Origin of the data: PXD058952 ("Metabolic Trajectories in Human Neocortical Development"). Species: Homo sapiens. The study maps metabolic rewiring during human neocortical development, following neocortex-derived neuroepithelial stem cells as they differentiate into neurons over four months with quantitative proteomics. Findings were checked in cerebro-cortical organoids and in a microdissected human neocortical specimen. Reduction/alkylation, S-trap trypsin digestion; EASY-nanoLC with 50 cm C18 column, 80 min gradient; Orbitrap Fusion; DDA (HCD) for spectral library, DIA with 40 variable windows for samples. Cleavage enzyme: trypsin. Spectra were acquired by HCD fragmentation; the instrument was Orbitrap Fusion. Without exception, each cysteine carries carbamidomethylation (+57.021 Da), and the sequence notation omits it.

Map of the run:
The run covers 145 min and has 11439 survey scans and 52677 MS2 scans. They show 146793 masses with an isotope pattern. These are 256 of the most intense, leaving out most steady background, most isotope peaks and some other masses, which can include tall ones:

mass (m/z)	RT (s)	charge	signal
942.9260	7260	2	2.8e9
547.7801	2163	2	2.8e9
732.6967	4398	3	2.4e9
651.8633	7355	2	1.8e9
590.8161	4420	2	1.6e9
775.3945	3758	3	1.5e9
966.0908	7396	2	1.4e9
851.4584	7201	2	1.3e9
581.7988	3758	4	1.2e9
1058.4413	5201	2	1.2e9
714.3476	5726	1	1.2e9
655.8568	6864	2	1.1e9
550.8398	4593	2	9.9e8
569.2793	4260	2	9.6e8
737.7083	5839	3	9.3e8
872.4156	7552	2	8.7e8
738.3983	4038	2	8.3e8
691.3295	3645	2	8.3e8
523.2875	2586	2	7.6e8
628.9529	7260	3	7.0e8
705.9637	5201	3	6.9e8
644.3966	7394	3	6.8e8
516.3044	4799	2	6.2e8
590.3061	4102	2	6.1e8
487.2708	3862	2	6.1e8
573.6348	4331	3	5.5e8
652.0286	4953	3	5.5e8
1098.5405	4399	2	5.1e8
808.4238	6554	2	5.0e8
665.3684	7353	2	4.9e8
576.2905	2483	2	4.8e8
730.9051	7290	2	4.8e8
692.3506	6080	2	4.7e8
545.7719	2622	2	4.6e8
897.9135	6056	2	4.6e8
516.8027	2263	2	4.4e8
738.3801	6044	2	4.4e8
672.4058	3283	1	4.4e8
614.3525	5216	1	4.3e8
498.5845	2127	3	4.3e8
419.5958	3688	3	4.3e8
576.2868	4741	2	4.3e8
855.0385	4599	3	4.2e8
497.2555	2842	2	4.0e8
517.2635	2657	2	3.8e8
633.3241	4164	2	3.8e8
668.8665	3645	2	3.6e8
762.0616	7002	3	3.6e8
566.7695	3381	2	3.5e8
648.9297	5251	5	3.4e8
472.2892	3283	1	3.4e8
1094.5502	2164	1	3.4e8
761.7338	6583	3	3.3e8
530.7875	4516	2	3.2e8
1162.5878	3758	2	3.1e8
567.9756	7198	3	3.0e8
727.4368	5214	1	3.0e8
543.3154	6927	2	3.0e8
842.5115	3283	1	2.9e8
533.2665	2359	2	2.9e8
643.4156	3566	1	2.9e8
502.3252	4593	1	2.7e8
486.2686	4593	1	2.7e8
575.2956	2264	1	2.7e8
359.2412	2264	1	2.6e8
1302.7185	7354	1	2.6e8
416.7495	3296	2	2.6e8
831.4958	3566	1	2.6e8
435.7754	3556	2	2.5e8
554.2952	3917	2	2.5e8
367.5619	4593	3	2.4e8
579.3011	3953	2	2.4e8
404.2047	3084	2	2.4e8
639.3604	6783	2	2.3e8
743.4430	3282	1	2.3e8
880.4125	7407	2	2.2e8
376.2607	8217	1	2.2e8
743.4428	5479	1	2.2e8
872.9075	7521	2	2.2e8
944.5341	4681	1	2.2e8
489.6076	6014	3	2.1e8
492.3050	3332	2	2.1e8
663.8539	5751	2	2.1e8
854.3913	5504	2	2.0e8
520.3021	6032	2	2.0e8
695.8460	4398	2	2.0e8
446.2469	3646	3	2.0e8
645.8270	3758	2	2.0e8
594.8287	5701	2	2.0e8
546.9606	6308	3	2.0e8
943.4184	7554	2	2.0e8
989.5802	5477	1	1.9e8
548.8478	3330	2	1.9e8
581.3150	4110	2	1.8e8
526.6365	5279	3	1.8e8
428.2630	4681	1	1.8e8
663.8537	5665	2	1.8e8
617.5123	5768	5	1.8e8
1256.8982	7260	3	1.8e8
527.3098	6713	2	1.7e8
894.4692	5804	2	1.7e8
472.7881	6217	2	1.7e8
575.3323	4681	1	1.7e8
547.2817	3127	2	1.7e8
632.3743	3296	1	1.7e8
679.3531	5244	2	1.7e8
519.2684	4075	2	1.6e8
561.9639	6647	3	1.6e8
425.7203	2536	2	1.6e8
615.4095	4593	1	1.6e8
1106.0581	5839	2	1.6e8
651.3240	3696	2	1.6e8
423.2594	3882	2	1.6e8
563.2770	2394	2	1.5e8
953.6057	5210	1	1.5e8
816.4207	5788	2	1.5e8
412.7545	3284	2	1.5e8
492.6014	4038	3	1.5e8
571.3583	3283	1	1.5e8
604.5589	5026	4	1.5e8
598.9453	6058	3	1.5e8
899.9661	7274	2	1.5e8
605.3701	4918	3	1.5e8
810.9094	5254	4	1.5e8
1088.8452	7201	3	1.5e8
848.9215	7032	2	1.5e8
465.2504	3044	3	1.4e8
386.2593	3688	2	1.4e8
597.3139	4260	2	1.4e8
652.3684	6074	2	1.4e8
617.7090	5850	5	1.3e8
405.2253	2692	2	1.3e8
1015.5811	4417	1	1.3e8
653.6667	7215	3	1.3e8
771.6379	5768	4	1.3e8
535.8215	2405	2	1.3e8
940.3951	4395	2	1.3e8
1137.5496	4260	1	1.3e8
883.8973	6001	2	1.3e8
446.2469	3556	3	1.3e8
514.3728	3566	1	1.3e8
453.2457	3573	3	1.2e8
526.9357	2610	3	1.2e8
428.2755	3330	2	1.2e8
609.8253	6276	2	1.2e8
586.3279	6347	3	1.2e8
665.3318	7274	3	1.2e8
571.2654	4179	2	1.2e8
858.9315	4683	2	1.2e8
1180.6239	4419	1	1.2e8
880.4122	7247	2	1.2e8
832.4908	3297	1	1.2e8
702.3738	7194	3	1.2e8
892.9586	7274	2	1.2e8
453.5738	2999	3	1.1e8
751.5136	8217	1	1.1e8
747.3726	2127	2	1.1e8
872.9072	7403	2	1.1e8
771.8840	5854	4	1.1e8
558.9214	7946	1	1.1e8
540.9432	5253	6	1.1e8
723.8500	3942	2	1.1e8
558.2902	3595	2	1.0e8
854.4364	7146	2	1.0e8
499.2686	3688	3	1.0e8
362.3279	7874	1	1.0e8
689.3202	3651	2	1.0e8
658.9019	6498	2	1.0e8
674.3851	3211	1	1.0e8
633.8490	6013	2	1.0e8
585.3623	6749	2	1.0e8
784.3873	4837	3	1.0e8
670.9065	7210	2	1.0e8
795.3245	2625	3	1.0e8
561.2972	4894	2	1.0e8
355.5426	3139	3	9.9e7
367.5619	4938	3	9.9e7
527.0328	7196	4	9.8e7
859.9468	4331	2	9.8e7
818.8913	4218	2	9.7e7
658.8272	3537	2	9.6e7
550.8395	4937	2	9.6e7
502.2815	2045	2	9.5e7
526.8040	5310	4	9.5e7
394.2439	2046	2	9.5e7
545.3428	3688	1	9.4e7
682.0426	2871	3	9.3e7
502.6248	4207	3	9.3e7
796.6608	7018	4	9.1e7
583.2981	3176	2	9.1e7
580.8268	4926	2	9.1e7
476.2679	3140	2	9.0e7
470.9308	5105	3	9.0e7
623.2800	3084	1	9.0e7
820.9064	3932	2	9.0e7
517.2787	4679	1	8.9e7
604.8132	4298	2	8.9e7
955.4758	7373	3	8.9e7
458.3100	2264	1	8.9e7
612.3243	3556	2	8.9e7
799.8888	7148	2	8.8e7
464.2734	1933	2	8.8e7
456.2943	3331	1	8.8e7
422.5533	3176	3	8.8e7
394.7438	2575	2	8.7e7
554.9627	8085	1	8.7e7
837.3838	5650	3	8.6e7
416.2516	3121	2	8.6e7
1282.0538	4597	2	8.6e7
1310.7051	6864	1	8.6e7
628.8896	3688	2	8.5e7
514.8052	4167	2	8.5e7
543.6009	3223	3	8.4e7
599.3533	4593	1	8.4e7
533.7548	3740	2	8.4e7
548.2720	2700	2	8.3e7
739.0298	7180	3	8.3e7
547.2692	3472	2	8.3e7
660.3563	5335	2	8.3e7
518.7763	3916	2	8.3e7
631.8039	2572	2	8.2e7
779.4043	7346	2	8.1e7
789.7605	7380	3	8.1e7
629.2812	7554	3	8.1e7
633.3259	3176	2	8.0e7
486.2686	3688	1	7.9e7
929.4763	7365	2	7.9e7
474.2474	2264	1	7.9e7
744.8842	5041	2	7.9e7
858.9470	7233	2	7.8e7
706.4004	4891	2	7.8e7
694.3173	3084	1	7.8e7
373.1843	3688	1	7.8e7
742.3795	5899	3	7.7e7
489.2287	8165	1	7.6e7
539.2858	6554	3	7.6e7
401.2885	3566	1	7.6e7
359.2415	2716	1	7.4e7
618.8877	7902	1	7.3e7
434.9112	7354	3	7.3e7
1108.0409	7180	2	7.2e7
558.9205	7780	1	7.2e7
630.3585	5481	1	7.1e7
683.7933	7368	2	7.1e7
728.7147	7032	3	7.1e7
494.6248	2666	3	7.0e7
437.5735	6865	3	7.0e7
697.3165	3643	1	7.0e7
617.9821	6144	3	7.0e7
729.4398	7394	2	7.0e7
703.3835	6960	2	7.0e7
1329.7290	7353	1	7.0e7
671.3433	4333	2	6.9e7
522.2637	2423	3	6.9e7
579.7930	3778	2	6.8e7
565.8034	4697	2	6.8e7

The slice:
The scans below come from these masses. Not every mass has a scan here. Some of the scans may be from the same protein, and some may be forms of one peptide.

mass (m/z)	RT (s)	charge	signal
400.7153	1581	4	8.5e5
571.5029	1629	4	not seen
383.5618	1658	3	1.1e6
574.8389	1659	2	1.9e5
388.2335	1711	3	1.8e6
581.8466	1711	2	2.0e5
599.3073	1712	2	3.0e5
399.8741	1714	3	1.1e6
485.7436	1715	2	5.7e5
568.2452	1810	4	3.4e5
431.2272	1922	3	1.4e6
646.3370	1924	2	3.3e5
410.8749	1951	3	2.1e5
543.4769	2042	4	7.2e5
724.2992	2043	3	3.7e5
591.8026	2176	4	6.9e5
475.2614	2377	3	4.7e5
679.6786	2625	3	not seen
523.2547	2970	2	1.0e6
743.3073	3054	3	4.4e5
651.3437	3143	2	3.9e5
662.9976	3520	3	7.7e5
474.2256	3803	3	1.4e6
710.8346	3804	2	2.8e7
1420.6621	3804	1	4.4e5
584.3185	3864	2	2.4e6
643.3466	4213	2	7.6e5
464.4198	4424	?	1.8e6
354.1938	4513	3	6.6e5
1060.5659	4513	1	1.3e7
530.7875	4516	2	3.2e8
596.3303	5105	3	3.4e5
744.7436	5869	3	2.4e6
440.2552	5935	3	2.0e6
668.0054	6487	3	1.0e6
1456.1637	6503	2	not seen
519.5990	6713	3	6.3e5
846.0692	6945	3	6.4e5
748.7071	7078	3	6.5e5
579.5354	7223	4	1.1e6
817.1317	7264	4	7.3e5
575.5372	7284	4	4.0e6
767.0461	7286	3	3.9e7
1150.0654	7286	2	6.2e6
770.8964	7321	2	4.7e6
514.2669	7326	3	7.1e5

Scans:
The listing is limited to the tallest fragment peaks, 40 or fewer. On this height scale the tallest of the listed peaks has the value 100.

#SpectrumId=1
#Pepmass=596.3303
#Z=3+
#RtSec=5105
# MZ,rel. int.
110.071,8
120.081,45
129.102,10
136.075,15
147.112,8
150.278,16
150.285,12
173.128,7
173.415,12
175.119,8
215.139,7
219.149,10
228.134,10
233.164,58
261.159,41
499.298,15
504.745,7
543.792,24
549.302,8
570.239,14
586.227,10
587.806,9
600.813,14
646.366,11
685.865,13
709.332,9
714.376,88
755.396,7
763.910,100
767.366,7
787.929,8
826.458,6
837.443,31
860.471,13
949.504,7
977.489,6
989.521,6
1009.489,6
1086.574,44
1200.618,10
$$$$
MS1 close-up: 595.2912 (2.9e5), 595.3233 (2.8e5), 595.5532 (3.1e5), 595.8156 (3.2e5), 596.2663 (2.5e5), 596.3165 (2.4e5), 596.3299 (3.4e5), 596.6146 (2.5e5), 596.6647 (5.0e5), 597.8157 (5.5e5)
ID: IFVGGLNPEATEEK[Methyl]IR
P(correct): 0.65
Lower-ranked matches: IFVGGLNPEATE[Methyl]EKIR, 0.10; IFVGGLNPEATEE[Methyl]KIR, 0.10
Same sequence; the site is what is uncertain.
Ions assigned (best match):
ion	m/z
y1	175.119
y8	989.521
y9	1086.574
y9++	543.792
y10	1200.618
y10++	600.813
y12++	685.865
y13++	714.376
y14++	763.910
y15++	837.443
b2	261.159
y14-NH3++	755.396
a2	233.164
internal LN	228.134
imm(F)	120.081

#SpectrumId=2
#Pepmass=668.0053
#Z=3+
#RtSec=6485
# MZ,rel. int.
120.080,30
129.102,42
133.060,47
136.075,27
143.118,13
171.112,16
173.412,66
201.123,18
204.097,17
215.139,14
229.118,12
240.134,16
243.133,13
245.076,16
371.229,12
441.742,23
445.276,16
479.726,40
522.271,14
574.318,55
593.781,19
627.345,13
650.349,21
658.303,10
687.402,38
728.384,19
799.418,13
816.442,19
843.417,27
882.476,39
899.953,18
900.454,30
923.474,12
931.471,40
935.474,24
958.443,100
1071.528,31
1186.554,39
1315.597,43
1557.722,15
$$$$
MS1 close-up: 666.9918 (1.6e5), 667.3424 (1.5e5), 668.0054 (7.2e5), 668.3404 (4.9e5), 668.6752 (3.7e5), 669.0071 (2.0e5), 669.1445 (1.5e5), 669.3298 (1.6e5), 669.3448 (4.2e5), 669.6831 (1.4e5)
ID: IERLDTDDLDEIEKIAN
P(correct): 0.99
Ions assigned:
ion	m/z
y1	133.060
y2	204.097
y4	445.276
y5	574.318
y6	687.402
y7	816.442
y8	931.471
b2	243.133
b5	627.345
b7	843.417
b8	958.443
b8++	479.726
b9	1071.528
b10	1186.554
b10++	593.781
b11	1315.597
b11++	658.303
b13	1557.722
b15++	899.953
b16++	935.474
y7-NH3	799.418
a2	215.139
internal LD-CO	201.123
internal LD	229.118
internal DE	245.076
internal IEK	371.229
b15++ 13C	900.454

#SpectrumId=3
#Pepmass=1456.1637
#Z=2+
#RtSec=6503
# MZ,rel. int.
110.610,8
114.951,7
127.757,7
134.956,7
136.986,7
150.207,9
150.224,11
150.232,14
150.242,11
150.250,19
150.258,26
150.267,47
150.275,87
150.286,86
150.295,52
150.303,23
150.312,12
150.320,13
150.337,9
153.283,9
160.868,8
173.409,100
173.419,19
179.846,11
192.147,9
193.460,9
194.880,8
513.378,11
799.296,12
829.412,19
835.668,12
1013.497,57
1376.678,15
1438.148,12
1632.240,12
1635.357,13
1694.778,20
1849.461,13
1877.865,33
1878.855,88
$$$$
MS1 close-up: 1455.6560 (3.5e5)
ID: TISIDENMEPSPTGDFYPSPSSPAAGSR picked at isotope +1
P(correct): 0.60
Ions assigned:
ion	m/z
y9	829.412
y11	1013.497
y19	1877.865
y19 13C	1878.855

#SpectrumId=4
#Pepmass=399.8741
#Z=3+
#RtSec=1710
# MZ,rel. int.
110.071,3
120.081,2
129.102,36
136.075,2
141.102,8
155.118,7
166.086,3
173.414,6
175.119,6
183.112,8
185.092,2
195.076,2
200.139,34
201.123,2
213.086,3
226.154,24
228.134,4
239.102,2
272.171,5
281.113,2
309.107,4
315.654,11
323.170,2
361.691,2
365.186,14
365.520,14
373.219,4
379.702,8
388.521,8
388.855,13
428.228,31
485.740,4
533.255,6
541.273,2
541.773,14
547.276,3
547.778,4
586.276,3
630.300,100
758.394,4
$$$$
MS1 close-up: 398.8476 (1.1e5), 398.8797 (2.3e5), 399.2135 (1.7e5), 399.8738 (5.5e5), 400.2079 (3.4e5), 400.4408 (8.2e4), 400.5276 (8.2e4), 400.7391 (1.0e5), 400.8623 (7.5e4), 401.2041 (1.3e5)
ID: NIDPKPCTPR
P(correct): 0.99
Ions assigned:
ion	m/z
y1	175.119
y2	272.171
y3	373.219
y5	630.300
y5++	315.654
y6	758.394
y6++	379.702
y7++	428.228
y8++	485.740
b2	228.134
a2	200.139
internal DP-CO	185.092
internal DP	213.086
internal PK	226.154

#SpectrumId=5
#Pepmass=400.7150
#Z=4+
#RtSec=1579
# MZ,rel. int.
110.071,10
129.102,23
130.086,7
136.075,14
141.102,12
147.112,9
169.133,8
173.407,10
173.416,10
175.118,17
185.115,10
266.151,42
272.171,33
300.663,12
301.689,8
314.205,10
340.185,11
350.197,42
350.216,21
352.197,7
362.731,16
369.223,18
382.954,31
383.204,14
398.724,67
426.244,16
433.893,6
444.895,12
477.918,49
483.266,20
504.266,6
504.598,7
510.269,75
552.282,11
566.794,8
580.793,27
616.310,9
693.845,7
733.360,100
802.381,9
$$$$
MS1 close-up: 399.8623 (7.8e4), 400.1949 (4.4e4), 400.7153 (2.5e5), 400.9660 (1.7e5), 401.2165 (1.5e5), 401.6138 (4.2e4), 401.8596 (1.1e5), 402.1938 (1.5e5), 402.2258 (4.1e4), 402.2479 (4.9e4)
ID: APLSR[Methyl]GRDSYGGPPR
P(correct): 0.30
Lower-ranked matches: APLSRGR[Methyl]DSYGGPPR, 0.30; APLSRGRD[Methyl]SYGGPPR, 0.15
Same sequence; the site is what is uncertain.
Ions assigned (best match):
ion	m/z
y1	175.118
y2	272.171
y3	369.223
y3++	185.115
y4	426.244
y5	483.266
y7	733.360
y13+++	477.918
y14+++	510.269
y14++++	382.954
b12++	616.310
y3-NH3	352.197
a2	141.102
imm(Y)	136.075
y14++++ 13C	383.204

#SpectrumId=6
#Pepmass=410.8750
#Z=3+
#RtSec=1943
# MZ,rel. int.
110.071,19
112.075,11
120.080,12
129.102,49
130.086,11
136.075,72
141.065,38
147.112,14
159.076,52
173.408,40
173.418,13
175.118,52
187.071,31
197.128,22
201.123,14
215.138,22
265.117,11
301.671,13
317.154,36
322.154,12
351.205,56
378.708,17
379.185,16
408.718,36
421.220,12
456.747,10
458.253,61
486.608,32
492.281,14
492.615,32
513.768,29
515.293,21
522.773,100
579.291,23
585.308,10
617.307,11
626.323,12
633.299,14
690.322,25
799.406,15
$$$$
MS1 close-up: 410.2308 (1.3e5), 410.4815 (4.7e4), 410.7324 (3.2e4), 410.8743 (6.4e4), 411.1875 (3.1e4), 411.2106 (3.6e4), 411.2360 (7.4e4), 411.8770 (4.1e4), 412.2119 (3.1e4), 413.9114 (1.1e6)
ID: GEEVDVARAER
P(correct): 0.99
Ions assigned:
ion	m/z
y1	175.118
y5++	301.671
y6++	351.205
y7++	408.718
y8++	458.253
y9++	522.773
b2	187.071
y5-NH3	585.308
y7-NH3	799.406
y9-H2O++	513.768
a2	159.076

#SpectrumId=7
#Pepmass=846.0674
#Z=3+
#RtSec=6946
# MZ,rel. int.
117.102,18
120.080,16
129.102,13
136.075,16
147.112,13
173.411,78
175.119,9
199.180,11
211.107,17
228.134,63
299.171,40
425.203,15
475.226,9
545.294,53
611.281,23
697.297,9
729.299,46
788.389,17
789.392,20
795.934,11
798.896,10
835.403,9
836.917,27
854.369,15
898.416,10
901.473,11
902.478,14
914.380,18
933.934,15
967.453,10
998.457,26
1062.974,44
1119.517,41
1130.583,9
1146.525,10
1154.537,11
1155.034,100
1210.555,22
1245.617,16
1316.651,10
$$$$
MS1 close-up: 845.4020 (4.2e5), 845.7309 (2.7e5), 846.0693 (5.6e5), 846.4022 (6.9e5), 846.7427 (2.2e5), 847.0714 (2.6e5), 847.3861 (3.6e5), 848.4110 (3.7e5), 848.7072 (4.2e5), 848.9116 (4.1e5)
ID: VQALEEANNDLEN[Deamidated]KIQDWYDK
P(correct): 0.75
Lower-ranked matches: VQALEEANN[Deamidated]DLENKIQDWYDK, 0.10; VQALEEAN[Deamidated]NDLENKIQDWYDK, 0.10
Same sequence; the site is what is uncertain.
Ions assigned (best match):
ion	m/z
y1	147.112
y3	425.203
y4	611.281
y6	854.369
y7	967.453
y14++	898.416
y15++	933.934
y16++	998.457
y17++	1062.974
y18++	1119.517
y19++	1155.034
b2	228.134
b3	299.171
y1-H2O	129.102
y7-H2O++	475.226
y19-NH3++	1146.525
b2-NH3	211.107
imm(Y)	136.075

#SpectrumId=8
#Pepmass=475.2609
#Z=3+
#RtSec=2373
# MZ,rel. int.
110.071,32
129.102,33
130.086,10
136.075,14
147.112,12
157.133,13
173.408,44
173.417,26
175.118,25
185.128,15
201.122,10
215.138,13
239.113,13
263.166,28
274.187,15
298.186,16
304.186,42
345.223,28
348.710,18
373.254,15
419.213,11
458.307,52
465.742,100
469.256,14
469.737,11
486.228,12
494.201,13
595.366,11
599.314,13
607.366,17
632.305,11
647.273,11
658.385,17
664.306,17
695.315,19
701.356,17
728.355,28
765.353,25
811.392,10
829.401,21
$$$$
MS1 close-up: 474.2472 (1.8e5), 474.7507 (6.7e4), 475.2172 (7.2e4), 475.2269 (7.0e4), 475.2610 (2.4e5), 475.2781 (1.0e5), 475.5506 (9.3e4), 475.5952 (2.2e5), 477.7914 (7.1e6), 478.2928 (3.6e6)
ID: AREEIETHIAVR
P(correct): 0.99
Ions assigned:
ion	m/z
y1	175.118
y2	274.187
y3	345.223
y4	458.307
y5	595.366
y5++	298.186
y6++	348.710
b4	486.228
b5	599.314
b6	728.355
b7	829.401
b7-H2O	811.392
prec-H2O+++	469.256
imm(H)	110.071

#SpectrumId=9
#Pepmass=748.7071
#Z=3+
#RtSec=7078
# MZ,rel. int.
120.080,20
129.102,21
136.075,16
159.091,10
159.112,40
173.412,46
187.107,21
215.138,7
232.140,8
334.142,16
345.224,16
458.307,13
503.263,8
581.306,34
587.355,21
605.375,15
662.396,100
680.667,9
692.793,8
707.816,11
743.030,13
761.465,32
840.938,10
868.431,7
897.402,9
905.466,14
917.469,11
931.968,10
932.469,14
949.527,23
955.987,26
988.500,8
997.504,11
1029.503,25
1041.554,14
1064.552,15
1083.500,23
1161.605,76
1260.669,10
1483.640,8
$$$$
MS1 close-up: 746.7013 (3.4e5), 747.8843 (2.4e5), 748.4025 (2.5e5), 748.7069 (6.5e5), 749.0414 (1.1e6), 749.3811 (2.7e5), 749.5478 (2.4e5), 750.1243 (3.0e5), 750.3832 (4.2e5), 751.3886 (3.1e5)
ID: SVM[Oxidation]TEEYKVPDGMVGFIIGR
P(correct): 0.99
Ions assigned:
ion	m/z
y2	232.140
y3	345.224
y4	458.307
y5	605.375
y6	662.396
y7	761.465
y9	949.527
y10	1064.552
y11	1161.605
y11++	581.306
y12	1260.669
y15++	840.938
y16++	905.466
y17++	955.987
y18++	1029.503
b2	187.107
b3	334.142
b9	1083.500
b13	1483.640
y18-CH4SO++	997.504
a2	159.112
prec-NH3+++	743.030
imm(F)	120.080
imm(Y)	136.075
Likely interfering peptide: VSLERLDLDLTADSQPPVFK, 3+, precursor 748.40. Ions: y5 587.355, y8 917.469, y9 988.500, b9 1041.554

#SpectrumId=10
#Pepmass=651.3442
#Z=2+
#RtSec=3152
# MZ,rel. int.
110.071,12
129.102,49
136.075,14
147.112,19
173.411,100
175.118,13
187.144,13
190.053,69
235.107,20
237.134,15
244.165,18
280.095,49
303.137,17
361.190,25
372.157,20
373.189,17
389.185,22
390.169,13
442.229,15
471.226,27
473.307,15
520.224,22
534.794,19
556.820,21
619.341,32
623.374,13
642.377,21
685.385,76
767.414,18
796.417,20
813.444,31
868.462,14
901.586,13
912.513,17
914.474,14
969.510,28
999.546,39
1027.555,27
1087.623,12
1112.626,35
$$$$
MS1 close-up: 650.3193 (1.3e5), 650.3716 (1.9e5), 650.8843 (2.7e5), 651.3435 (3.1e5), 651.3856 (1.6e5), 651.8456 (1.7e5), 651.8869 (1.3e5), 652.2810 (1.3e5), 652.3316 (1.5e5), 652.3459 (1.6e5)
ID: [Acetyl]-M[Oxidation]LSVQPDTKPK
P(correct): 0.99
Ions assigned:
ion	m/z
y1	147.112
y2	244.165
y4	473.307
y6	685.385
y7	813.444
y8	912.513
y9	999.546
y10	1112.626
y10++	556.820
b1	190.053
b2	303.137
b3	390.169
y1-H2O	129.102
y7-NH3	796.417
b3-H2O	372.157
b4-H2O	471.226
prec-CH4SO++	619.341
internal PDTK	442.229

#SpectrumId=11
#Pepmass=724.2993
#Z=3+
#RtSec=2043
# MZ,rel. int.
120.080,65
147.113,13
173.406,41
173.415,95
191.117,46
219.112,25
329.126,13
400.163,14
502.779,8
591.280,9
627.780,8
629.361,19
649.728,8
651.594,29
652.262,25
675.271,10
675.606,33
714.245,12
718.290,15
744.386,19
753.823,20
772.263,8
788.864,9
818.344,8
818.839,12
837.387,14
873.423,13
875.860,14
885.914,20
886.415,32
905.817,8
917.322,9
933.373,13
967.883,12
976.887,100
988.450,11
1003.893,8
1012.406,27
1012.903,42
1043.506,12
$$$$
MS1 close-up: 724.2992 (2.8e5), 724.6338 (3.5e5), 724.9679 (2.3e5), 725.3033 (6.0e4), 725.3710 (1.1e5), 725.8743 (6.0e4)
ID: FASDDEHDEHDEN[Deamidated]GATGPVK
P(correct): 0.98
Ions assigned:
ion	m/z
y1	147.113
y7	629.361
y8	744.386
y9	873.423
y10	988.450
y12++	627.780
y14++	753.823
y15++	818.344
y16++	875.860
y17++	933.373
y18++	976.887
y18+++	651.594
y19++	1012.406
y19+++	675.271
b2	219.112
b8	917.322
b11++	649.728
b12++	714.245
y18-H2O++	967.883
b17-H2O++	905.817
a2	191.117
prec-H2O+++	718.290
imm(F)	120.080
y15++ 13C	818.839
y19++ 13C	1012.903

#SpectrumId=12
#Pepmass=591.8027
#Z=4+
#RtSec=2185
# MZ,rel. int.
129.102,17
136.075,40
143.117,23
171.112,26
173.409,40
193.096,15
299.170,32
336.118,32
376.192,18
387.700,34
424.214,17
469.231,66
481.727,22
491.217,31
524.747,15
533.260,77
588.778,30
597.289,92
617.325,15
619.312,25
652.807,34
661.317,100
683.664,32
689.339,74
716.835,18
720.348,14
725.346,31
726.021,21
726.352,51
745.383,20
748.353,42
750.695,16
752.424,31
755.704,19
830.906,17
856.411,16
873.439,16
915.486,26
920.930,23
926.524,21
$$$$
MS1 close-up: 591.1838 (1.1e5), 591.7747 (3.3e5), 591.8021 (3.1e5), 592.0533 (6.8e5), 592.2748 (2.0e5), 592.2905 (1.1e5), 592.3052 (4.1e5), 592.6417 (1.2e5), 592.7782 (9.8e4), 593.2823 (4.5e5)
ID: VAQPKEVYQQQQYGSGGR[Methyl]GNR
P(correct): 0.75
Lower-ranked matches: VAQPKEVYQQQQYGSGGRGNR[Methyl], 0.05
Same sequence; the site is what is uncertain.
Ions assigned (best match):
ion	m/z
y8++	387.700
y9++	469.231
y10++	533.260
y11++	597.289
y12++	661.317
y13++	725.346
y15++	856.411
y16++	920.930
y18+++	689.339
y20+++	755.704
b2	171.112
b3	299.170
b7	752.424
b8	915.486
y10-NH3++	524.747
y11-NH3++	588.778
y12-NH3++	652.807
y13-NH3++	716.835
a2	143.117
internal PKEVY	617.325
internal PKEVYQ	745.383
imm(Y)	136.075

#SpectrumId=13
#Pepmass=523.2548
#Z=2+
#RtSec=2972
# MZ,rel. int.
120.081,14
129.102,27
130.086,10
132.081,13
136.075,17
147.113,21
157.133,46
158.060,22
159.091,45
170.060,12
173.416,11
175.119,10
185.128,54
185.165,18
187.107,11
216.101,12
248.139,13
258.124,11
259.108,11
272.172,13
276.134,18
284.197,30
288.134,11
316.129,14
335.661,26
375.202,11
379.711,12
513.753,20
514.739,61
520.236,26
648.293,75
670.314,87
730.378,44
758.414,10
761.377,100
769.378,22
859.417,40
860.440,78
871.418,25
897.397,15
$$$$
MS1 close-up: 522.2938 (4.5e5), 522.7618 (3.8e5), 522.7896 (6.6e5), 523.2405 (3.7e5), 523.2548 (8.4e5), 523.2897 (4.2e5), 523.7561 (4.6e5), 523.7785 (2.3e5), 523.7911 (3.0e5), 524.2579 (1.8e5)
ID: WEEYYKK
P(correct): 0.50
Ions assigned:
ion	m/z
y1	147.113
y5	730.378
y6	859.417
b2	316.129
y1-H2O	129.102
y1-NH3	130.086
a2	288.134
prec-NH3++	514.739
imm(Y)	136.075
imm(W)	159.091

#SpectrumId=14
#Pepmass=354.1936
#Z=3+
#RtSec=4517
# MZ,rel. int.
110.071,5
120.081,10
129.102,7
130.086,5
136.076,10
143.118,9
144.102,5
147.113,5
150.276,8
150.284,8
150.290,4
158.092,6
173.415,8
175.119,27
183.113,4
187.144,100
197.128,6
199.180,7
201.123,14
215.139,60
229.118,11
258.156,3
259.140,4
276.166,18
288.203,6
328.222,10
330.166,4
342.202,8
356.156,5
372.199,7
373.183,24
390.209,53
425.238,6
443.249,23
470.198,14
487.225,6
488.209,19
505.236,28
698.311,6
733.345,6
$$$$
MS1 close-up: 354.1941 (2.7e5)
ID: TLLDIDNTR
P(correct): 0.99
Ions assigned:
ion	m/z
y1	175.119
y2	276.166
y3	390.209
y4	505.236
y6	733.345
b2	215.139
b3	328.222
b4	443.249
y1-NH3	158.092
y2-H2O	258.156
y2-NH3	259.140
y3-H2O	372.199
y3-NH3	373.183
y4-H2O	487.225
y4-NH3	488.209
b2-H2O	197.128
b4-H2O	425.238
a2	187.144
internal LD-CO	201.123
internal LD	229.118
internal LLD	342.202

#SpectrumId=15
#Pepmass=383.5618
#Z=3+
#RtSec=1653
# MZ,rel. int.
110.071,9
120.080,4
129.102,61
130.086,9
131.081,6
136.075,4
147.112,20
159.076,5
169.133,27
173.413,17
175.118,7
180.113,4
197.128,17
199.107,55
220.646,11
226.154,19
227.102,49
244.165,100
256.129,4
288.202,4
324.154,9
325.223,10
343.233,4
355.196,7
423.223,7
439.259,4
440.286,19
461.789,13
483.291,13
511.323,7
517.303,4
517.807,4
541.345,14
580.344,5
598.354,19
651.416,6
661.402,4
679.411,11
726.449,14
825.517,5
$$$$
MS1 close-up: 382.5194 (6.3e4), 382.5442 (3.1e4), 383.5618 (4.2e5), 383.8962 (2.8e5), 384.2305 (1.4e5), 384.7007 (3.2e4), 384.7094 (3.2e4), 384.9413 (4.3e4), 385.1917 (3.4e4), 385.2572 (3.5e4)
ID: PEPVKSAPVPK
P(correct): 0.99
Ions assigned:
ion	m/z
y1	147.112
y2	244.165
y3	343.233
y4	440.286
y4++	220.646
y5	511.323
y6	598.354
y7	726.449
y8	825.517
y9++	461.789
b2	227.102
b3	324.154
b4	423.223
b7++	355.196
y1-H2O	129.102
y1-NH3	130.086
y2-H2O	226.154
y3-H2O	325.223
y6-H2O	580.344
y10-H2O++	517.303
a2	199.107
internal SA-CO	131.081
internal SA	159.076
internal PV-CO	169.133
internal PV	197.128
internal SAP	256.129
internal PVKSA	483.291
y10-H2O++ 13C	517.807

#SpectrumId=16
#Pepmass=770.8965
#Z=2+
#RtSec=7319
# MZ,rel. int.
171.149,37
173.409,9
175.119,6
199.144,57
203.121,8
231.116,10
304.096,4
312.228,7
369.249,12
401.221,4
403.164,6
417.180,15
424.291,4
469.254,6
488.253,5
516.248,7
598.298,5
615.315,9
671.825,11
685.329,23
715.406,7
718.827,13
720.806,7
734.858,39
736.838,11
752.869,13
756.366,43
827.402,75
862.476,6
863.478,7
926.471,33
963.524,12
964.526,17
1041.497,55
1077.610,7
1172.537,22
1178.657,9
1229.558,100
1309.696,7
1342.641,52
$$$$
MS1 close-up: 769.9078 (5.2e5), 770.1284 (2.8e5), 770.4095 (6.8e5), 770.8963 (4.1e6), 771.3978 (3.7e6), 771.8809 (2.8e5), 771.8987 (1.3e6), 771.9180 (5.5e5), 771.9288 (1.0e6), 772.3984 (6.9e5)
ID: VVIGMDVAASEFFR
P(correct): 0.99
Ions assigned:
ion	m/z
y1	175.119
y3	469.254
y4	598.298
y5	685.329
y6	756.366
y7	827.402
y8	926.471
y9	1041.497
y10	1172.537
y11	1229.558
y12	1342.641
y12++	671.825
b2	199.144
b3	312.228
b4	369.249
b6	615.315
a2	171.149
internal GMD	304.096
internal VIGM	401.221
internal GMDV	403.164
internal IGMD	417.180

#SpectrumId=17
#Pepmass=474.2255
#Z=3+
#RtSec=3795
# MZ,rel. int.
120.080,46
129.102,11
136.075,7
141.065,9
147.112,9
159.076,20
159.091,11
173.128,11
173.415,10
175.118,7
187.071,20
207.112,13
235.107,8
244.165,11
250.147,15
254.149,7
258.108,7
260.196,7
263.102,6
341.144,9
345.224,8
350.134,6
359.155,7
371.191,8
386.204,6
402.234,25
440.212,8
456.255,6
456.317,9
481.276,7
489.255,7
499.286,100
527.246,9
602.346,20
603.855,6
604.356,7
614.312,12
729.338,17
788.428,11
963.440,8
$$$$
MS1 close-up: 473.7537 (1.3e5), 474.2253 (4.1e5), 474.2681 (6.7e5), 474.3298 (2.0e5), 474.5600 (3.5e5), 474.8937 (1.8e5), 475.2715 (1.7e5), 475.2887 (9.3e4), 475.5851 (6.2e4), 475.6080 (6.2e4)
ID: GEATVSFDDPPSAK
P(correct): 0.99
Ions assigned:
ion	m/z
y1	147.112
y4	402.234
y5	499.286
y5++	250.147
y6	614.312
y7	729.338
y9	963.440
b2	187.071
b3	258.108
b4	359.155
y1-H2O	129.102
y5-H2O	481.276
b4-H2O	341.144
b5-H2O	440.212
b6-H2O	527.246
a2	159.076
internal SF-CO	207.112
internal SF	235.107
internal FD	263.102
internal SFD	350.134
imm(F)	120.080

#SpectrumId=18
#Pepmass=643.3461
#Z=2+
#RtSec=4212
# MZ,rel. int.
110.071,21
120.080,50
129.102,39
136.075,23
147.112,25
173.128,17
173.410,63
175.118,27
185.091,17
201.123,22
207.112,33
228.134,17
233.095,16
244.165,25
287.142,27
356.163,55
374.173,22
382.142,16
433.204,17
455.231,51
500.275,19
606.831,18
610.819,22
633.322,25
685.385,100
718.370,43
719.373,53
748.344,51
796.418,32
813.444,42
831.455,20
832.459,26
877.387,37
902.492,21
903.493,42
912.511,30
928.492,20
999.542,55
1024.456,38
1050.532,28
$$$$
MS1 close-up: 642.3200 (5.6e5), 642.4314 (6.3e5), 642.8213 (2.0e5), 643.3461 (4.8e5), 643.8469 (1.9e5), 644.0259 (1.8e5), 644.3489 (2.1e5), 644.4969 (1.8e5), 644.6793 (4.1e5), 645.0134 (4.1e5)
Compared with scan 10, the neutral mass is about 16.00 Da lighter. Recurring here: that scan's y1, y2, y6, y7, y8 and y9. Shifted by that mass: that scan's b2 to 287.142, b3 to 374.173.
ID: [Acetyl]-MLSVQPDTKPK
P(correct): 0.99
Ions assigned:
ion	m/z
y1	147.112
y2	244.165
y6	685.385
y7	813.444
y8	912.511
y9	999.542
y9++	500.275
b2	287.142
b3	374.173
y1-H2O	129.102
y7-NH3	796.418
b3-H2O	356.163
b4-H2O	455.231
Likely interfering peptide: EMFEDTVEER, 2+, precursor 642.78. Ions: y1 175.118, y3 433.204, y5 633.322, y6 748.344, y7 877.387, y8 1024.456

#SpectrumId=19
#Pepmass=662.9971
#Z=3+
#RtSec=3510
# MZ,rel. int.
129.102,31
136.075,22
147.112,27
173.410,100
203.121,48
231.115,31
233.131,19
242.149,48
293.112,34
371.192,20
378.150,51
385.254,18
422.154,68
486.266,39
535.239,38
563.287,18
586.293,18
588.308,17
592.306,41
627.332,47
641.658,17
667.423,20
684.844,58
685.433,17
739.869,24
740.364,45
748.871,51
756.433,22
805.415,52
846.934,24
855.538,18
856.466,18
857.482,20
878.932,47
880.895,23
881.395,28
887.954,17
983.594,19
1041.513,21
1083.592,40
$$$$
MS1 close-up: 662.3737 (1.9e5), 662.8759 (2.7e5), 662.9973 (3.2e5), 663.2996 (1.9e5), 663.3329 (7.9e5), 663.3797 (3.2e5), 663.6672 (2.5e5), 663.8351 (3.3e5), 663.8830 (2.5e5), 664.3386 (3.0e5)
ID: MVM[Oxidation]IQDGPQNTGADKPLR
P(correct): 0.99
Ions assigned:
ion	m/z
y3	385.254
y7	756.433
y8	857.482
y9++	486.266
y12++	627.332
y13++	684.844
y14++	748.871
y15++	805.415
y16++	878.932
y16+++	586.293
b2	231.115
b3	378.150
y14-H2O++	739.869
y14-NH3++	740.364
y16-CH4SO++	846.934
a2	203.121
prec-CH4SO+++	641.658
internal IQ	242.149

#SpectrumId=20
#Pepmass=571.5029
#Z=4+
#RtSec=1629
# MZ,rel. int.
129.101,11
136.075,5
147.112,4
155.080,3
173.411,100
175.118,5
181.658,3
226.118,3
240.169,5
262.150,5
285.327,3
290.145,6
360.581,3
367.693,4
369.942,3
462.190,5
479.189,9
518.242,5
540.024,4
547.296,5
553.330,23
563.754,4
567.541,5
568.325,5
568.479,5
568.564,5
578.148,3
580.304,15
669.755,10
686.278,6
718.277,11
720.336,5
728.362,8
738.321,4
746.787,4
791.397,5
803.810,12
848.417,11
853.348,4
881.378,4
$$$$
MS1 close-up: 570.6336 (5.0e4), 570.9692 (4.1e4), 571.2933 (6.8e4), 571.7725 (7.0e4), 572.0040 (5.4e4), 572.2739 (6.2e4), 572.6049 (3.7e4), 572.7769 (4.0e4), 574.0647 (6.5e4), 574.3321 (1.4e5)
ID: APK[Methyl]PDGPGGGPGGSHM[Oxidation]GGNYGDDR
P(correct): 0.30
Ions assigned:
ion	m/z
y1	175.118
y2	290.145
y4	462.190
y8	853.348
y13++	669.755
y14++	718.277
y14+++	479.189
y15++	746.787
y17++	803.810
y18+++	568.564
b5++	262.150
b6	580.304
b8++	367.693
b9	791.397
b10	848.417
y14-CH4SO++	686.278
imm(Y)	136.075

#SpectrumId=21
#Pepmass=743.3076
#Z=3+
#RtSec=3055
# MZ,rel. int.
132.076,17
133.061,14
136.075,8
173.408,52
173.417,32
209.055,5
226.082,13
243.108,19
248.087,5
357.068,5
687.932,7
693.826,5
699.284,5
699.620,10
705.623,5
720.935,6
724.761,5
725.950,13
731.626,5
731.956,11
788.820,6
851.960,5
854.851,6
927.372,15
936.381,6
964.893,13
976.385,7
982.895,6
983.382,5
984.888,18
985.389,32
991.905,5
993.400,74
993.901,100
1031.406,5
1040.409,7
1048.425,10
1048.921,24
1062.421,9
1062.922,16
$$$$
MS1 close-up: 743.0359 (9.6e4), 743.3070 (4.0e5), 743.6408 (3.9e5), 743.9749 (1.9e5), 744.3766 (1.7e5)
ID: NQGGYDRYSGGNYRDNYDN
P(correct): 0.90
Ions assigned:
ion	m/z
y1	133.061
y2	248.087
y14++	854.851
y15++	936.381
y16++	964.893
y17++	993.400
b2	243.108
b18++	1048.425
y13-NH3++	788.820
y15-H2O++	927.372
y17-NH3++	984.888
y18-NH3++	1048.921
b2-NH3	226.082
imm(Y)	136.075
y17-NH3++ 13C	985.389
y17++ 13C	993.901

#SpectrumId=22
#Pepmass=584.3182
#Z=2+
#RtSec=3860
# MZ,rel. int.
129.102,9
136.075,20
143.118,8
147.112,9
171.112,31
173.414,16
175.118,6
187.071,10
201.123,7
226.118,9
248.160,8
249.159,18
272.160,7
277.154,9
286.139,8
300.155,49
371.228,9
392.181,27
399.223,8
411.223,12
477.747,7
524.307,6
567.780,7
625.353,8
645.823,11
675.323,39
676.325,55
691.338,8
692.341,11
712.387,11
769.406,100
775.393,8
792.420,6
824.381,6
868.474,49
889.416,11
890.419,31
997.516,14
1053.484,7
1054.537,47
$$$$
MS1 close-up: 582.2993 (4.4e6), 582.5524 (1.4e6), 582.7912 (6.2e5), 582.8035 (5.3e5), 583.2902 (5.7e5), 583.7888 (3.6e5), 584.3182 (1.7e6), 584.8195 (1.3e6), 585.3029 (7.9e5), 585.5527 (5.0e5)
ID: LGEVGSTLYTK
P(correct): 0.99
Ions assigned:
ion	m/z
y1	147.112
y2	248.160
y3	411.223
y4	524.307
y5	625.353
y6	712.387
y7	769.406
y8	868.474
y9	997.516
y10	1054.537
b2	171.112
b3	300.155
b4	399.223
y1-H2O	129.102
a2	143.118
a3	272.160
a4	371.228
internal GE	187.071
internal LY-CO	249.159
internal LY	277.154
internal GEV	286.139
imm(Y)	136.075

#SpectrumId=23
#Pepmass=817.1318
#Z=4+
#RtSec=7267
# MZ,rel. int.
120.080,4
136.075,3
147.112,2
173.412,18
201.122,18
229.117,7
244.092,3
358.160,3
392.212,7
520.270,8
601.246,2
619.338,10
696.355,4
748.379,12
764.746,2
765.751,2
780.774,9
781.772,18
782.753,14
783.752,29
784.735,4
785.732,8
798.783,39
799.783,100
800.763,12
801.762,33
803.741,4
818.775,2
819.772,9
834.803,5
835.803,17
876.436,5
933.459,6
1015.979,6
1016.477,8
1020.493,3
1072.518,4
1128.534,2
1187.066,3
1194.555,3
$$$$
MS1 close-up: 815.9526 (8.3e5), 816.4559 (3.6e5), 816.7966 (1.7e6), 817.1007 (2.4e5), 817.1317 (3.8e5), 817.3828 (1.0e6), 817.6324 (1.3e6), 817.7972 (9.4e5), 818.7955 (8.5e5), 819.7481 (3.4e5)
ID: DIEN[Deamidated]QYETQITQIEHEVSSSGQEVQSSAK
P(correct): 0.80
Lower-ranked matches: DIENQ[Deamidated]YETQITQIEHEVSSSGQEVQSSAK, 0.20
Same sequence; the site is what is uncertain.
Ions assigned (best match):
ion	m/z
y1	147.112
y4	392.212
y5	520.270
y6	619.338
y7	748.379
y8	876.436
y9	933.459
y10	1020.493
y12	1194.555
y19++	1015.979
y20++	1072.518
y22++	1187.066
b2	229.117
b3	358.160
b5	601.246
a2	201.122
imm(Y)	136.075
y19++ 13C	1016.477

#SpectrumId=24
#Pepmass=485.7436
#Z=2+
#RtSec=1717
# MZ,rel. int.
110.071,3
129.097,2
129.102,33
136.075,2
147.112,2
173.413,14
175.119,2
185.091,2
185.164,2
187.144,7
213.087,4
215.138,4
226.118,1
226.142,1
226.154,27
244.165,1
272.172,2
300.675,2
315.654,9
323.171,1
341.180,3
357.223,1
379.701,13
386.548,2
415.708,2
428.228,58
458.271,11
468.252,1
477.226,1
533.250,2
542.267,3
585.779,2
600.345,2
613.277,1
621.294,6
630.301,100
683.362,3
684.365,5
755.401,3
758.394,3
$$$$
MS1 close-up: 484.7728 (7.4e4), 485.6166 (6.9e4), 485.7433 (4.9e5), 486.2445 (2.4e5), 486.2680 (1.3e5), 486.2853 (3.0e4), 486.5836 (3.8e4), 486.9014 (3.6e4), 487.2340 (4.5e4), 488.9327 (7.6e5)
Compared with scan 4, this peptide measures about 227.13 Da lighter. The two peak together, so the shorter may have broken off the longer in the ion source. Shared peaks include scan 4's y1, y2, y5, y5++, y6, y6++ and y7++.
ID: DPKPCTPR
P(correct): 0.99
Ions assigned:
ion	m/z
y1	175.119
y2	272.172
y4	533.250
y5	630.301
y5++	315.654
y6	758.394
y6++	379.701
y7++	428.228
b2	213.087
b3	341.180
y5-NH3	613.277
b3-H2O	323.171
a2	185.091
prec-NH3++	477.226
internal PK	226.154

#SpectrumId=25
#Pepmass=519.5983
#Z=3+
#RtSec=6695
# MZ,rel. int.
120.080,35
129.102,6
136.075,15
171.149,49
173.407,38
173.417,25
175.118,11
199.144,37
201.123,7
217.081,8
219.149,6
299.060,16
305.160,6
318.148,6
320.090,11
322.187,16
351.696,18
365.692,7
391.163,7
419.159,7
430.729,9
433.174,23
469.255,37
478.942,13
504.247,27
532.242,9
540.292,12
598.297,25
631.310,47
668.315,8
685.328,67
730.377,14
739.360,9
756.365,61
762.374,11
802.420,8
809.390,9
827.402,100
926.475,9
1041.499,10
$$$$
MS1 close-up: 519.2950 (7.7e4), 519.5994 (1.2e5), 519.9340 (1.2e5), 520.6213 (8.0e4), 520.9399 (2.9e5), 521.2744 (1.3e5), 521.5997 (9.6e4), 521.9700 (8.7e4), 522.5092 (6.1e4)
Against scan 16, the neutral mass is about 15.99 Da heavier. Shared peaks include that scan's y1, y3, y4, y5, y6, y7, y8 and y9. Shifted by that mass: scan 16's b6 to 631.310.
ID: VVIGM[Oxidation]DVAASEFFR
P(correct): 0.99
Ions assigned:
ion	m/z
y1	175.118
y2	322.187
y3	469.255
y4	598.297
y5	685.328
y6	756.365
y7	827.402
y8	926.475
y9	1041.499
b2	199.144
b6	631.310
b7	730.377
y2-NH3	305.160
y7-H2O	809.390
a2	171.149
internal SE	217.081
internal IGM[Oxidation]	318.148
internal GM[Oxidation]D	320.090
internal GM[Oxidation]DV	419.159
internal IGM[Oxidation]D	433.174
imm(F)	120.080

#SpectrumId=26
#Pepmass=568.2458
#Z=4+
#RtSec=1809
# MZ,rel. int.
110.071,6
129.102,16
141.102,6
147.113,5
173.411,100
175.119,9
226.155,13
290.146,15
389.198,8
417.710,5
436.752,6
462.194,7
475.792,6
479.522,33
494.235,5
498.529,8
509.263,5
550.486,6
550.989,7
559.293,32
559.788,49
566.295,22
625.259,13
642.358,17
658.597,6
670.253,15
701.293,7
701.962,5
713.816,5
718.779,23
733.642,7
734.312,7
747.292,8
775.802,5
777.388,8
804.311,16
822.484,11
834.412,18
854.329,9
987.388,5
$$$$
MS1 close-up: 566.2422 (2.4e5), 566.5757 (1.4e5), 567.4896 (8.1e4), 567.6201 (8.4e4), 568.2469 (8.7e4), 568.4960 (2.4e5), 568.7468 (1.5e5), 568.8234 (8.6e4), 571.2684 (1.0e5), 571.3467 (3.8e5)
ID: APKPDGPGGGPGGSHM[Oxidation]GGN[Deamidated]YGDDR
P(correct): 0.95
Ions assigned:
ion	m/z
y1	175.119
y2	290.146
y4	462.194
y5	625.259
y8	854.329
y13++	670.253
y14++	718.779
y14+++	479.522
y15++	747.292
y15+++	498.529
y16++	775.802
y17++	804.311
y21++	987.388
y21+++	658.597
y22+++	701.293
y23+++	733.642
y23++++	550.486
b6	566.295
b9	777.388
b9++	389.198
b10	834.412
b10++	417.710
a2	141.102
internal PK	226.155
imm(H)	110.071

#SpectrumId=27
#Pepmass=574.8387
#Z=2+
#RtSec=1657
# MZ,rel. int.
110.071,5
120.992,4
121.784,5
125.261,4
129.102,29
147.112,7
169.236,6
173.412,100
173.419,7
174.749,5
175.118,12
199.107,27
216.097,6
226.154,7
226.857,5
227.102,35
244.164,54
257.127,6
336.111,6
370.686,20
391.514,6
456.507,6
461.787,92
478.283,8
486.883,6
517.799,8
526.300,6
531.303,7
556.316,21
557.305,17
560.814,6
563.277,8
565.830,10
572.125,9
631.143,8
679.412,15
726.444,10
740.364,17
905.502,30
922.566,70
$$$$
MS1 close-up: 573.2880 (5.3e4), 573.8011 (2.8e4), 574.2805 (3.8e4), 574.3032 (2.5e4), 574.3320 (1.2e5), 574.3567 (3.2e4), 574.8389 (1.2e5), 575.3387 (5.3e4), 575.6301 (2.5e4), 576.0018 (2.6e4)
Same neutral mass as scan 15, in a different charge state and at about the same time. The peaks in common include that scan's b2, y1, y2, y7 and y9++.
ID: PEPVKSAPVPK
P(correct): 0.90
Ions assigned:
ion	m/z
y1	147.112
y2	244.164
y7	726.444
y9	922.566
y9++	461.787
b2	227.102
b9	905.502
y1-H2O	129.102
y2-H2O	226.154
y10-NH3++	517.799
a2	199.107
prec-H2O++	565.830

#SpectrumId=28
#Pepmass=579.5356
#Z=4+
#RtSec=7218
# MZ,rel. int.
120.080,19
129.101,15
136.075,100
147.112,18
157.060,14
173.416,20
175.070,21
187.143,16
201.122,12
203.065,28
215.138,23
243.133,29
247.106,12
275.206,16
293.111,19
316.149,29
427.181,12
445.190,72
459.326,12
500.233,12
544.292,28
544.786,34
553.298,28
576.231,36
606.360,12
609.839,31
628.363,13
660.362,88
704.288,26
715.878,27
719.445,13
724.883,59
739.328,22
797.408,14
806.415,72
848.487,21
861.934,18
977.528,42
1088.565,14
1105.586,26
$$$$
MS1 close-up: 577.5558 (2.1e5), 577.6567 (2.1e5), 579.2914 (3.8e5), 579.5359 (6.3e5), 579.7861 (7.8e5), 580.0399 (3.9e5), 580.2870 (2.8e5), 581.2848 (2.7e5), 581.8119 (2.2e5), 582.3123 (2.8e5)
ID: SDLEMQYETLQEELM[Oxidation]ALKK
P(correct): 0.99
Ions assigned:
ion	m/z
y1	147.112
y2	275.206
y4	459.326
y5	606.360
y6	719.445
y7	848.487
y8	977.528
y9	1105.586
y9++	553.298
y10++	609.839
y11++	660.362
y12++	724.883
y13++	806.415
b2	203.065
b3	316.149
b4	445.190
b5	576.231
b6	704.288
y1-H2O	129.101
y9-NH3	1088.565
y9-H2O++	544.292
y9-NH3++	544.786
y11-CH4SO++	628.363
y12-H2O++	715.878
y13-H2O++	797.408
y14-NH3++	861.934
b4-H2O	427.181
a2	175.070
internal TL-CO	187.143
internal TL	215.138
internal LE	243.133
internal YE	293.111
internal LQEE	500.233
imm(Y)	136.075

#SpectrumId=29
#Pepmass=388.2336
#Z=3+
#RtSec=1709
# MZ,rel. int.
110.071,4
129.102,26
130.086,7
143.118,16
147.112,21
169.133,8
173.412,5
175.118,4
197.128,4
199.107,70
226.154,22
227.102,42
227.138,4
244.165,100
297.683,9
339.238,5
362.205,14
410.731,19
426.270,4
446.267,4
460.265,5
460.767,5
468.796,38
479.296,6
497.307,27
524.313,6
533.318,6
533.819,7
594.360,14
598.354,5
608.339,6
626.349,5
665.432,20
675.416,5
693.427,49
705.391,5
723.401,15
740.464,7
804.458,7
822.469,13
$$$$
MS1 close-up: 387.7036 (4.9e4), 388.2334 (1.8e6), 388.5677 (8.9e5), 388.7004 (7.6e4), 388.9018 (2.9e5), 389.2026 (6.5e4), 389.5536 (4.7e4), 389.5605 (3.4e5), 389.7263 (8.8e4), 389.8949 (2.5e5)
Relative to scan 15, this peptide measures about 14.02 Da heavier. Shared peaks include scan 15's b2, y1, y2 and y6. Moved by the same mass, divided by the ion's charge: scan 15's b7++ to 362.205, y7 to 740.464, y9++ to 468.796.
ID: PEPVK[Methyl]SAPVPK
P(correct): 0.90
Ions assigned:
ion	m/z
y1	147.112
y2	244.165
y6	598.354
y7	740.464
y9++	468.796
y10++	533.318
b2	227.102
b7	723.401
b7++	362.205
b8++	410.731
b9++	460.265
y1-H2O	129.102
y1-NH3	130.086
y2-H2O	226.154
y2-NH3	227.138
y10-H2O++	524.313
b7-H2O	705.391
a2	199.107
internal PV-CO	169.133
internal PV	197.128
internal PVK[Methyl]	339.238
internal PVK[Methyl]S	426.270
internal PVK[Methyl]SA	497.307
internal PVK[Methyl]SAP	594.360
b9++ 13C	460.767
y10++ 13C	533.819

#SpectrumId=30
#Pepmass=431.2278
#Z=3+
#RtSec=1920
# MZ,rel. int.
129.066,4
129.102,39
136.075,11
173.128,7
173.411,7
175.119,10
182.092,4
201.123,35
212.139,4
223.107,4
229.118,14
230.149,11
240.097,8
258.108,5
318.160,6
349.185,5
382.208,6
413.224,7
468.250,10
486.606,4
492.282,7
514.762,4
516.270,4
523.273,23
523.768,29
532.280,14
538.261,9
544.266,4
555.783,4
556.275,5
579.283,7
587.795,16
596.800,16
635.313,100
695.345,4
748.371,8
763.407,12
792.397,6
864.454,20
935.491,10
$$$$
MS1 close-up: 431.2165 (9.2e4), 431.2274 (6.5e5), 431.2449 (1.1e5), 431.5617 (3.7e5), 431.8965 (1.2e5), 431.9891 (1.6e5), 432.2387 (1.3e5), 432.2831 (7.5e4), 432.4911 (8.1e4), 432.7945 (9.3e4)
ID: VEQATKPSFER
P(correct): 0.99
Ions assigned:
ion	m/z
y1	175.119
y4	538.261
y5	635.313
y5++	318.160
y6	763.407
y6++	382.208
y7	864.454
y8	935.491
y8++	468.250
y9++	532.280
y10++	596.800
b2	229.118
y9-H2O++	523.273
y9-NH3++	523.768
y10-H2O++	587.795
a2	201.123
internal TK-H2O	212.139
internal TK	230.149
internal EQ-H2O	240.097
internal EQ	258.108

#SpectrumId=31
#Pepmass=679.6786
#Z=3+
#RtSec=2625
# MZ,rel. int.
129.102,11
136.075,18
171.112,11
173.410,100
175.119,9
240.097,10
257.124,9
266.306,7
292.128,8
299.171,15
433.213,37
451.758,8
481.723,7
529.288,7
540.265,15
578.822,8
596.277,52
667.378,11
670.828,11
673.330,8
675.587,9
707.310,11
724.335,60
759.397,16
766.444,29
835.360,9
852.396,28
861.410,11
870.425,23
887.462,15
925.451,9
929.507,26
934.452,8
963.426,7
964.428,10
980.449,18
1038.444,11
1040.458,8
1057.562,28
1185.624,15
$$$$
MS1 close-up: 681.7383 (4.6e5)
ID: VAQPK[Methyl]EVYQQQQYGSGGR
P(correct): 0.75
Lower-ranked matches: VAQPKE[Methyl]VYQQQQYGSGGR, 0.10
Same sequence; the site is what is uncertain.
Ions assigned (best match):
ion	m/z
y1	175.119
y5	433.213
y6	596.277
y7	724.335
y8	852.396
y9	980.449
b2	171.112
b3	299.171
b6	667.378
b7	766.444
b8	929.507
b9	1057.562
b9++	529.288
b10	1185.624
y7-NH3	707.310
y8-NH3	835.360
y9-NH3	963.426
y9-H2O++	481.723
y15-NH3++	861.410
y16-NH3++	925.451
internal QQ	257.124
internal YQ	292.128
internal PK[Methyl]EVYQ	759.397
imm(Y)	136.075

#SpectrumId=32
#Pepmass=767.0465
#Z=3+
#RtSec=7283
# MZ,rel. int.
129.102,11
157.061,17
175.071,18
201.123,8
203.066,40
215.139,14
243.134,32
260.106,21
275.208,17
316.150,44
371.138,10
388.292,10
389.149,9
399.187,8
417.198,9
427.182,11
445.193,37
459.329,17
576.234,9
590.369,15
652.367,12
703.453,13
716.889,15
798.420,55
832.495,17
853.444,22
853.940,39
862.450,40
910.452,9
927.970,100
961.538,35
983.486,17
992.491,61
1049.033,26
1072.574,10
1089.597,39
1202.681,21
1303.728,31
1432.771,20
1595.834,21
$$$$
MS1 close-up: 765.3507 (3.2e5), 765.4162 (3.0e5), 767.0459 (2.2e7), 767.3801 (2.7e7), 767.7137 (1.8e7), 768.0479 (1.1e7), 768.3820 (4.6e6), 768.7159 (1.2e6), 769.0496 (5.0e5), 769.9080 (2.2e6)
Compared with scan 28, this peptide measures about 16.00 Da lighter. Recurring here: scan 28's b2, b3, b4, b5, y2 and y4. Moved by the same mass: that scan's y5 to 590.369, y6 to 703.453, y7 to 832.495, y8 to 961.538, y9 to 1089.597.
ID: SDLEMQYETLQEELMALKK
P(correct): 0.99
Ions assigned:
ion	m/z
y2	275.208
y3	388.292
y4	459.329
y5	590.369
y6	703.453
y7	832.495
y8	961.538
y9	1089.597
y10	1202.681
y11	1303.728
y11++	652.367
y12	1432.771
y12++	716.889
y13	1595.834
y13++	798.420
y14++	862.450
y15++	927.970
y16++	992.491
y17++	1049.033
b2	203.066
b3	316.150
b4	445.193
b5	576.234
y1-H2O	129.102
y9-NH3	1072.574
y14-H2O++	853.444
y14-NH3++	853.940
y16-H2O++	983.486
b4-H2O	427.182
a2	175.071
a4	417.198
internal TL	215.139
internal LE	243.134
internal MQ	260.106
internal EMQ-H2O	371.138
internal EMQ	389.149

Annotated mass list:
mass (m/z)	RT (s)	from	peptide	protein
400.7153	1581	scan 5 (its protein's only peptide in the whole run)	APLSR[Methyl]GRDSYGGPPR (only a guess)	RBMXL1, if the peptide is right (rests on one peptide)
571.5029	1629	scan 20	APK[Methyl]PDGPGGGPGGSHM[Oxidation]GGNYGDDR (only a guess)	FUS, if the peptide is right
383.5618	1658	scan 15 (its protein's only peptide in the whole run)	PEPVKSAPVPK	H2BC14 (rests on one peptide)
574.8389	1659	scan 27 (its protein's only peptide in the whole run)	PEPVKSAPVPK	H2BC14 (rests on one peptide)
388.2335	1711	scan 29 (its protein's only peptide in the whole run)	PEPVK[Methyl]SAPVPK	H2BC14 (rests on one peptide)
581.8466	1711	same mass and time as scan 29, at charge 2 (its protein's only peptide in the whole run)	PEPVK[Methyl]SAPVPK	H2BC14 (rests on one peptide)
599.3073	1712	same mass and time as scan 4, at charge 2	NIDPKPCTPR	DAZAP1
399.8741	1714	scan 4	NIDPKPCTPR	DAZAP1
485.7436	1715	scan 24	DPKPCTPR	DAZAP1
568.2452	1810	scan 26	APKPDGPGGGPGGSHM[Oxidation]GGN[Deamidated]YGDDR	FUS
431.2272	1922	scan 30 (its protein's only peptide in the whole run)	VEQATKPSFER	RBMXL1 (rests on one peptide)
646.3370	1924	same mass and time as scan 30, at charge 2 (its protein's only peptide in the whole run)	VEQATKPSFER	RBMXL1 (rests on one peptide)
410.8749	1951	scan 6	GEEVDVARAER	DDAH1
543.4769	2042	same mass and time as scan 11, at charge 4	FASDDEHDEHDEN[Deamidated]GATGPVK	SSB
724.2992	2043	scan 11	FASDDEHDEHDEN[Deamidated]GATGPVK	SSB
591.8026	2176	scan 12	VAQPKEVYQQQQYGSGGR[Methyl]GNR (uncertain)	HNRNPAB, if the peptide is right
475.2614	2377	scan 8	AREEIETHIAVR	MEX3A
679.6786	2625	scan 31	VAQPK[Methyl]EVYQQQQYGSGGR (site uncertain)	HNRNPAB
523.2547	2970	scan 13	WEEYYKK (uncertain)	FUBP1 (or a close relative), if the peptide is right
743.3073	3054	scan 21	NQGGYDRYSGGNYRDNYDN	RBM3
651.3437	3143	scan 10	[Acetyl]-M[Oxidation]LSVQPDTKPK	LMO3
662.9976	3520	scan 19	MVM[Oxidation]IQDGPQNTGADKPLR	FUBP1
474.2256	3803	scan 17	GEATVSFDDPPSAK	FUS (or a close relative)
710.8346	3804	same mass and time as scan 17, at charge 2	GEATVSFDDPPSAK	FUS (or a close relative)
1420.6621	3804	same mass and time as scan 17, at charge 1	GEATVSFDDPPSAK	FUS (or a close relative)
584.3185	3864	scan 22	LGEVGSTLYTK	LMO3 (or a close relative)
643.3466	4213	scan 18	[Acetyl]-MLSVQPDTKPK	LMO3
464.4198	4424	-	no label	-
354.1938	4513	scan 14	TLLDIDNTR	KRT9 (or a close relative), a contaminant
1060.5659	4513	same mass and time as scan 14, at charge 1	TLLDIDNTR	KRT9 (or a close relative), a contaminant
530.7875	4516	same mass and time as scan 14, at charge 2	TLLDIDNTR	KRT9 (or a close relative), a contaminant
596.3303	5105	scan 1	IFVGGLNPEATEEK[Methyl]IR (site uncertain)	a variant or close relative of HNRNPAB
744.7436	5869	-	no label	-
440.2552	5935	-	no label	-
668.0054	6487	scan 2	IERLDTDDLDEIEKIAN	DDX19A (or a close relative)
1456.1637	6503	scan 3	TISIDENMEPSPTGDFYPSPSSPAAGSR picked at isotope +1 (uncertain)	NFIB, if the peptide is right
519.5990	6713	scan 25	VVIGM[Oxidation]DVAASEFFR	ENO1
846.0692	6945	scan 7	VQALEEANNDLEN[Deamidated]KIQDWYDK (site uncertain)	KRT9 (or a close relative), a contaminant
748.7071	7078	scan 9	SVM[Oxidation]TEEYKVPDGMVGFIIGR	FUBP1
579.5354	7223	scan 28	SDLEMQYETLQEELM[Oxidation]ALKK	KRT9 (or a close relative), a contaminant
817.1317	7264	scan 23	DIEN[Deamidated]QYETQITQIEHEVSSSGQEVQSSAK (site uncertain)	KRT9 (or a close relative), a contaminant
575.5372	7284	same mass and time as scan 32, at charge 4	SDLEMQYETLQEELMALKK	KRT9 (or a close relative), a contaminant
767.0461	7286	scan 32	SDLEMQYETLQEELMALKK	KRT9 (or a close relative), a contaminant
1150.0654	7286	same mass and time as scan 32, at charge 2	SDLEMQYETLQEELMALKK	KRT9 (or a close relative), a contaminant
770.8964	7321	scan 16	VVIGMDVAASEFFR	ENO1
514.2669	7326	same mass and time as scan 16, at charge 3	VVIGMDVAASEFFR	ENO1

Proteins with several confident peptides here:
- Scans 1 and 31: 2 peptides of Heterogeneous nuclear ribonucleoprotein A/B (HNRNPAB, Q99729) or of its close relatives. Scan 12 may belong here too.
- Scans 4 and 24: 2 peptides of DAZ-associated protein 1 (DAZAP1, Q96EP5). These scans cover residues 79-88 of its 407 residues.
- Scans 7, 14, 23, 28 and 32: 4 peptides of Keratin, type I cytoskeletal 9 (KRT9, P35527), a common contaminant. These scans cover residues 171-191, 225-233, 272-290 and 340-368 of its 623 residues.
- Scans 9 and 19: 2 peptides of Far upstream element-binding protein 1 (FUBP1, Q96AE4). These scans cover residues 99-118 and 219-236 of its 644 residues. Scan 13 may belong here too.
- Scans 10, 18 and 22: 2 peptides of LIM domain only protein 3 (LMO3, Q8TAP4). These scans cover residues 1-11 and 47-57 of its 145 residues. 1 of the peptides could also come from a close relative.
- Scans 17 and 26: 2 peptides of RNA-binding protein FUS (FUS, P35637). These scans cover residues 335-348 and 449-472 of its 526 residues. 1 of the peptides could also come from a close relative. Scan 20 may belong here too.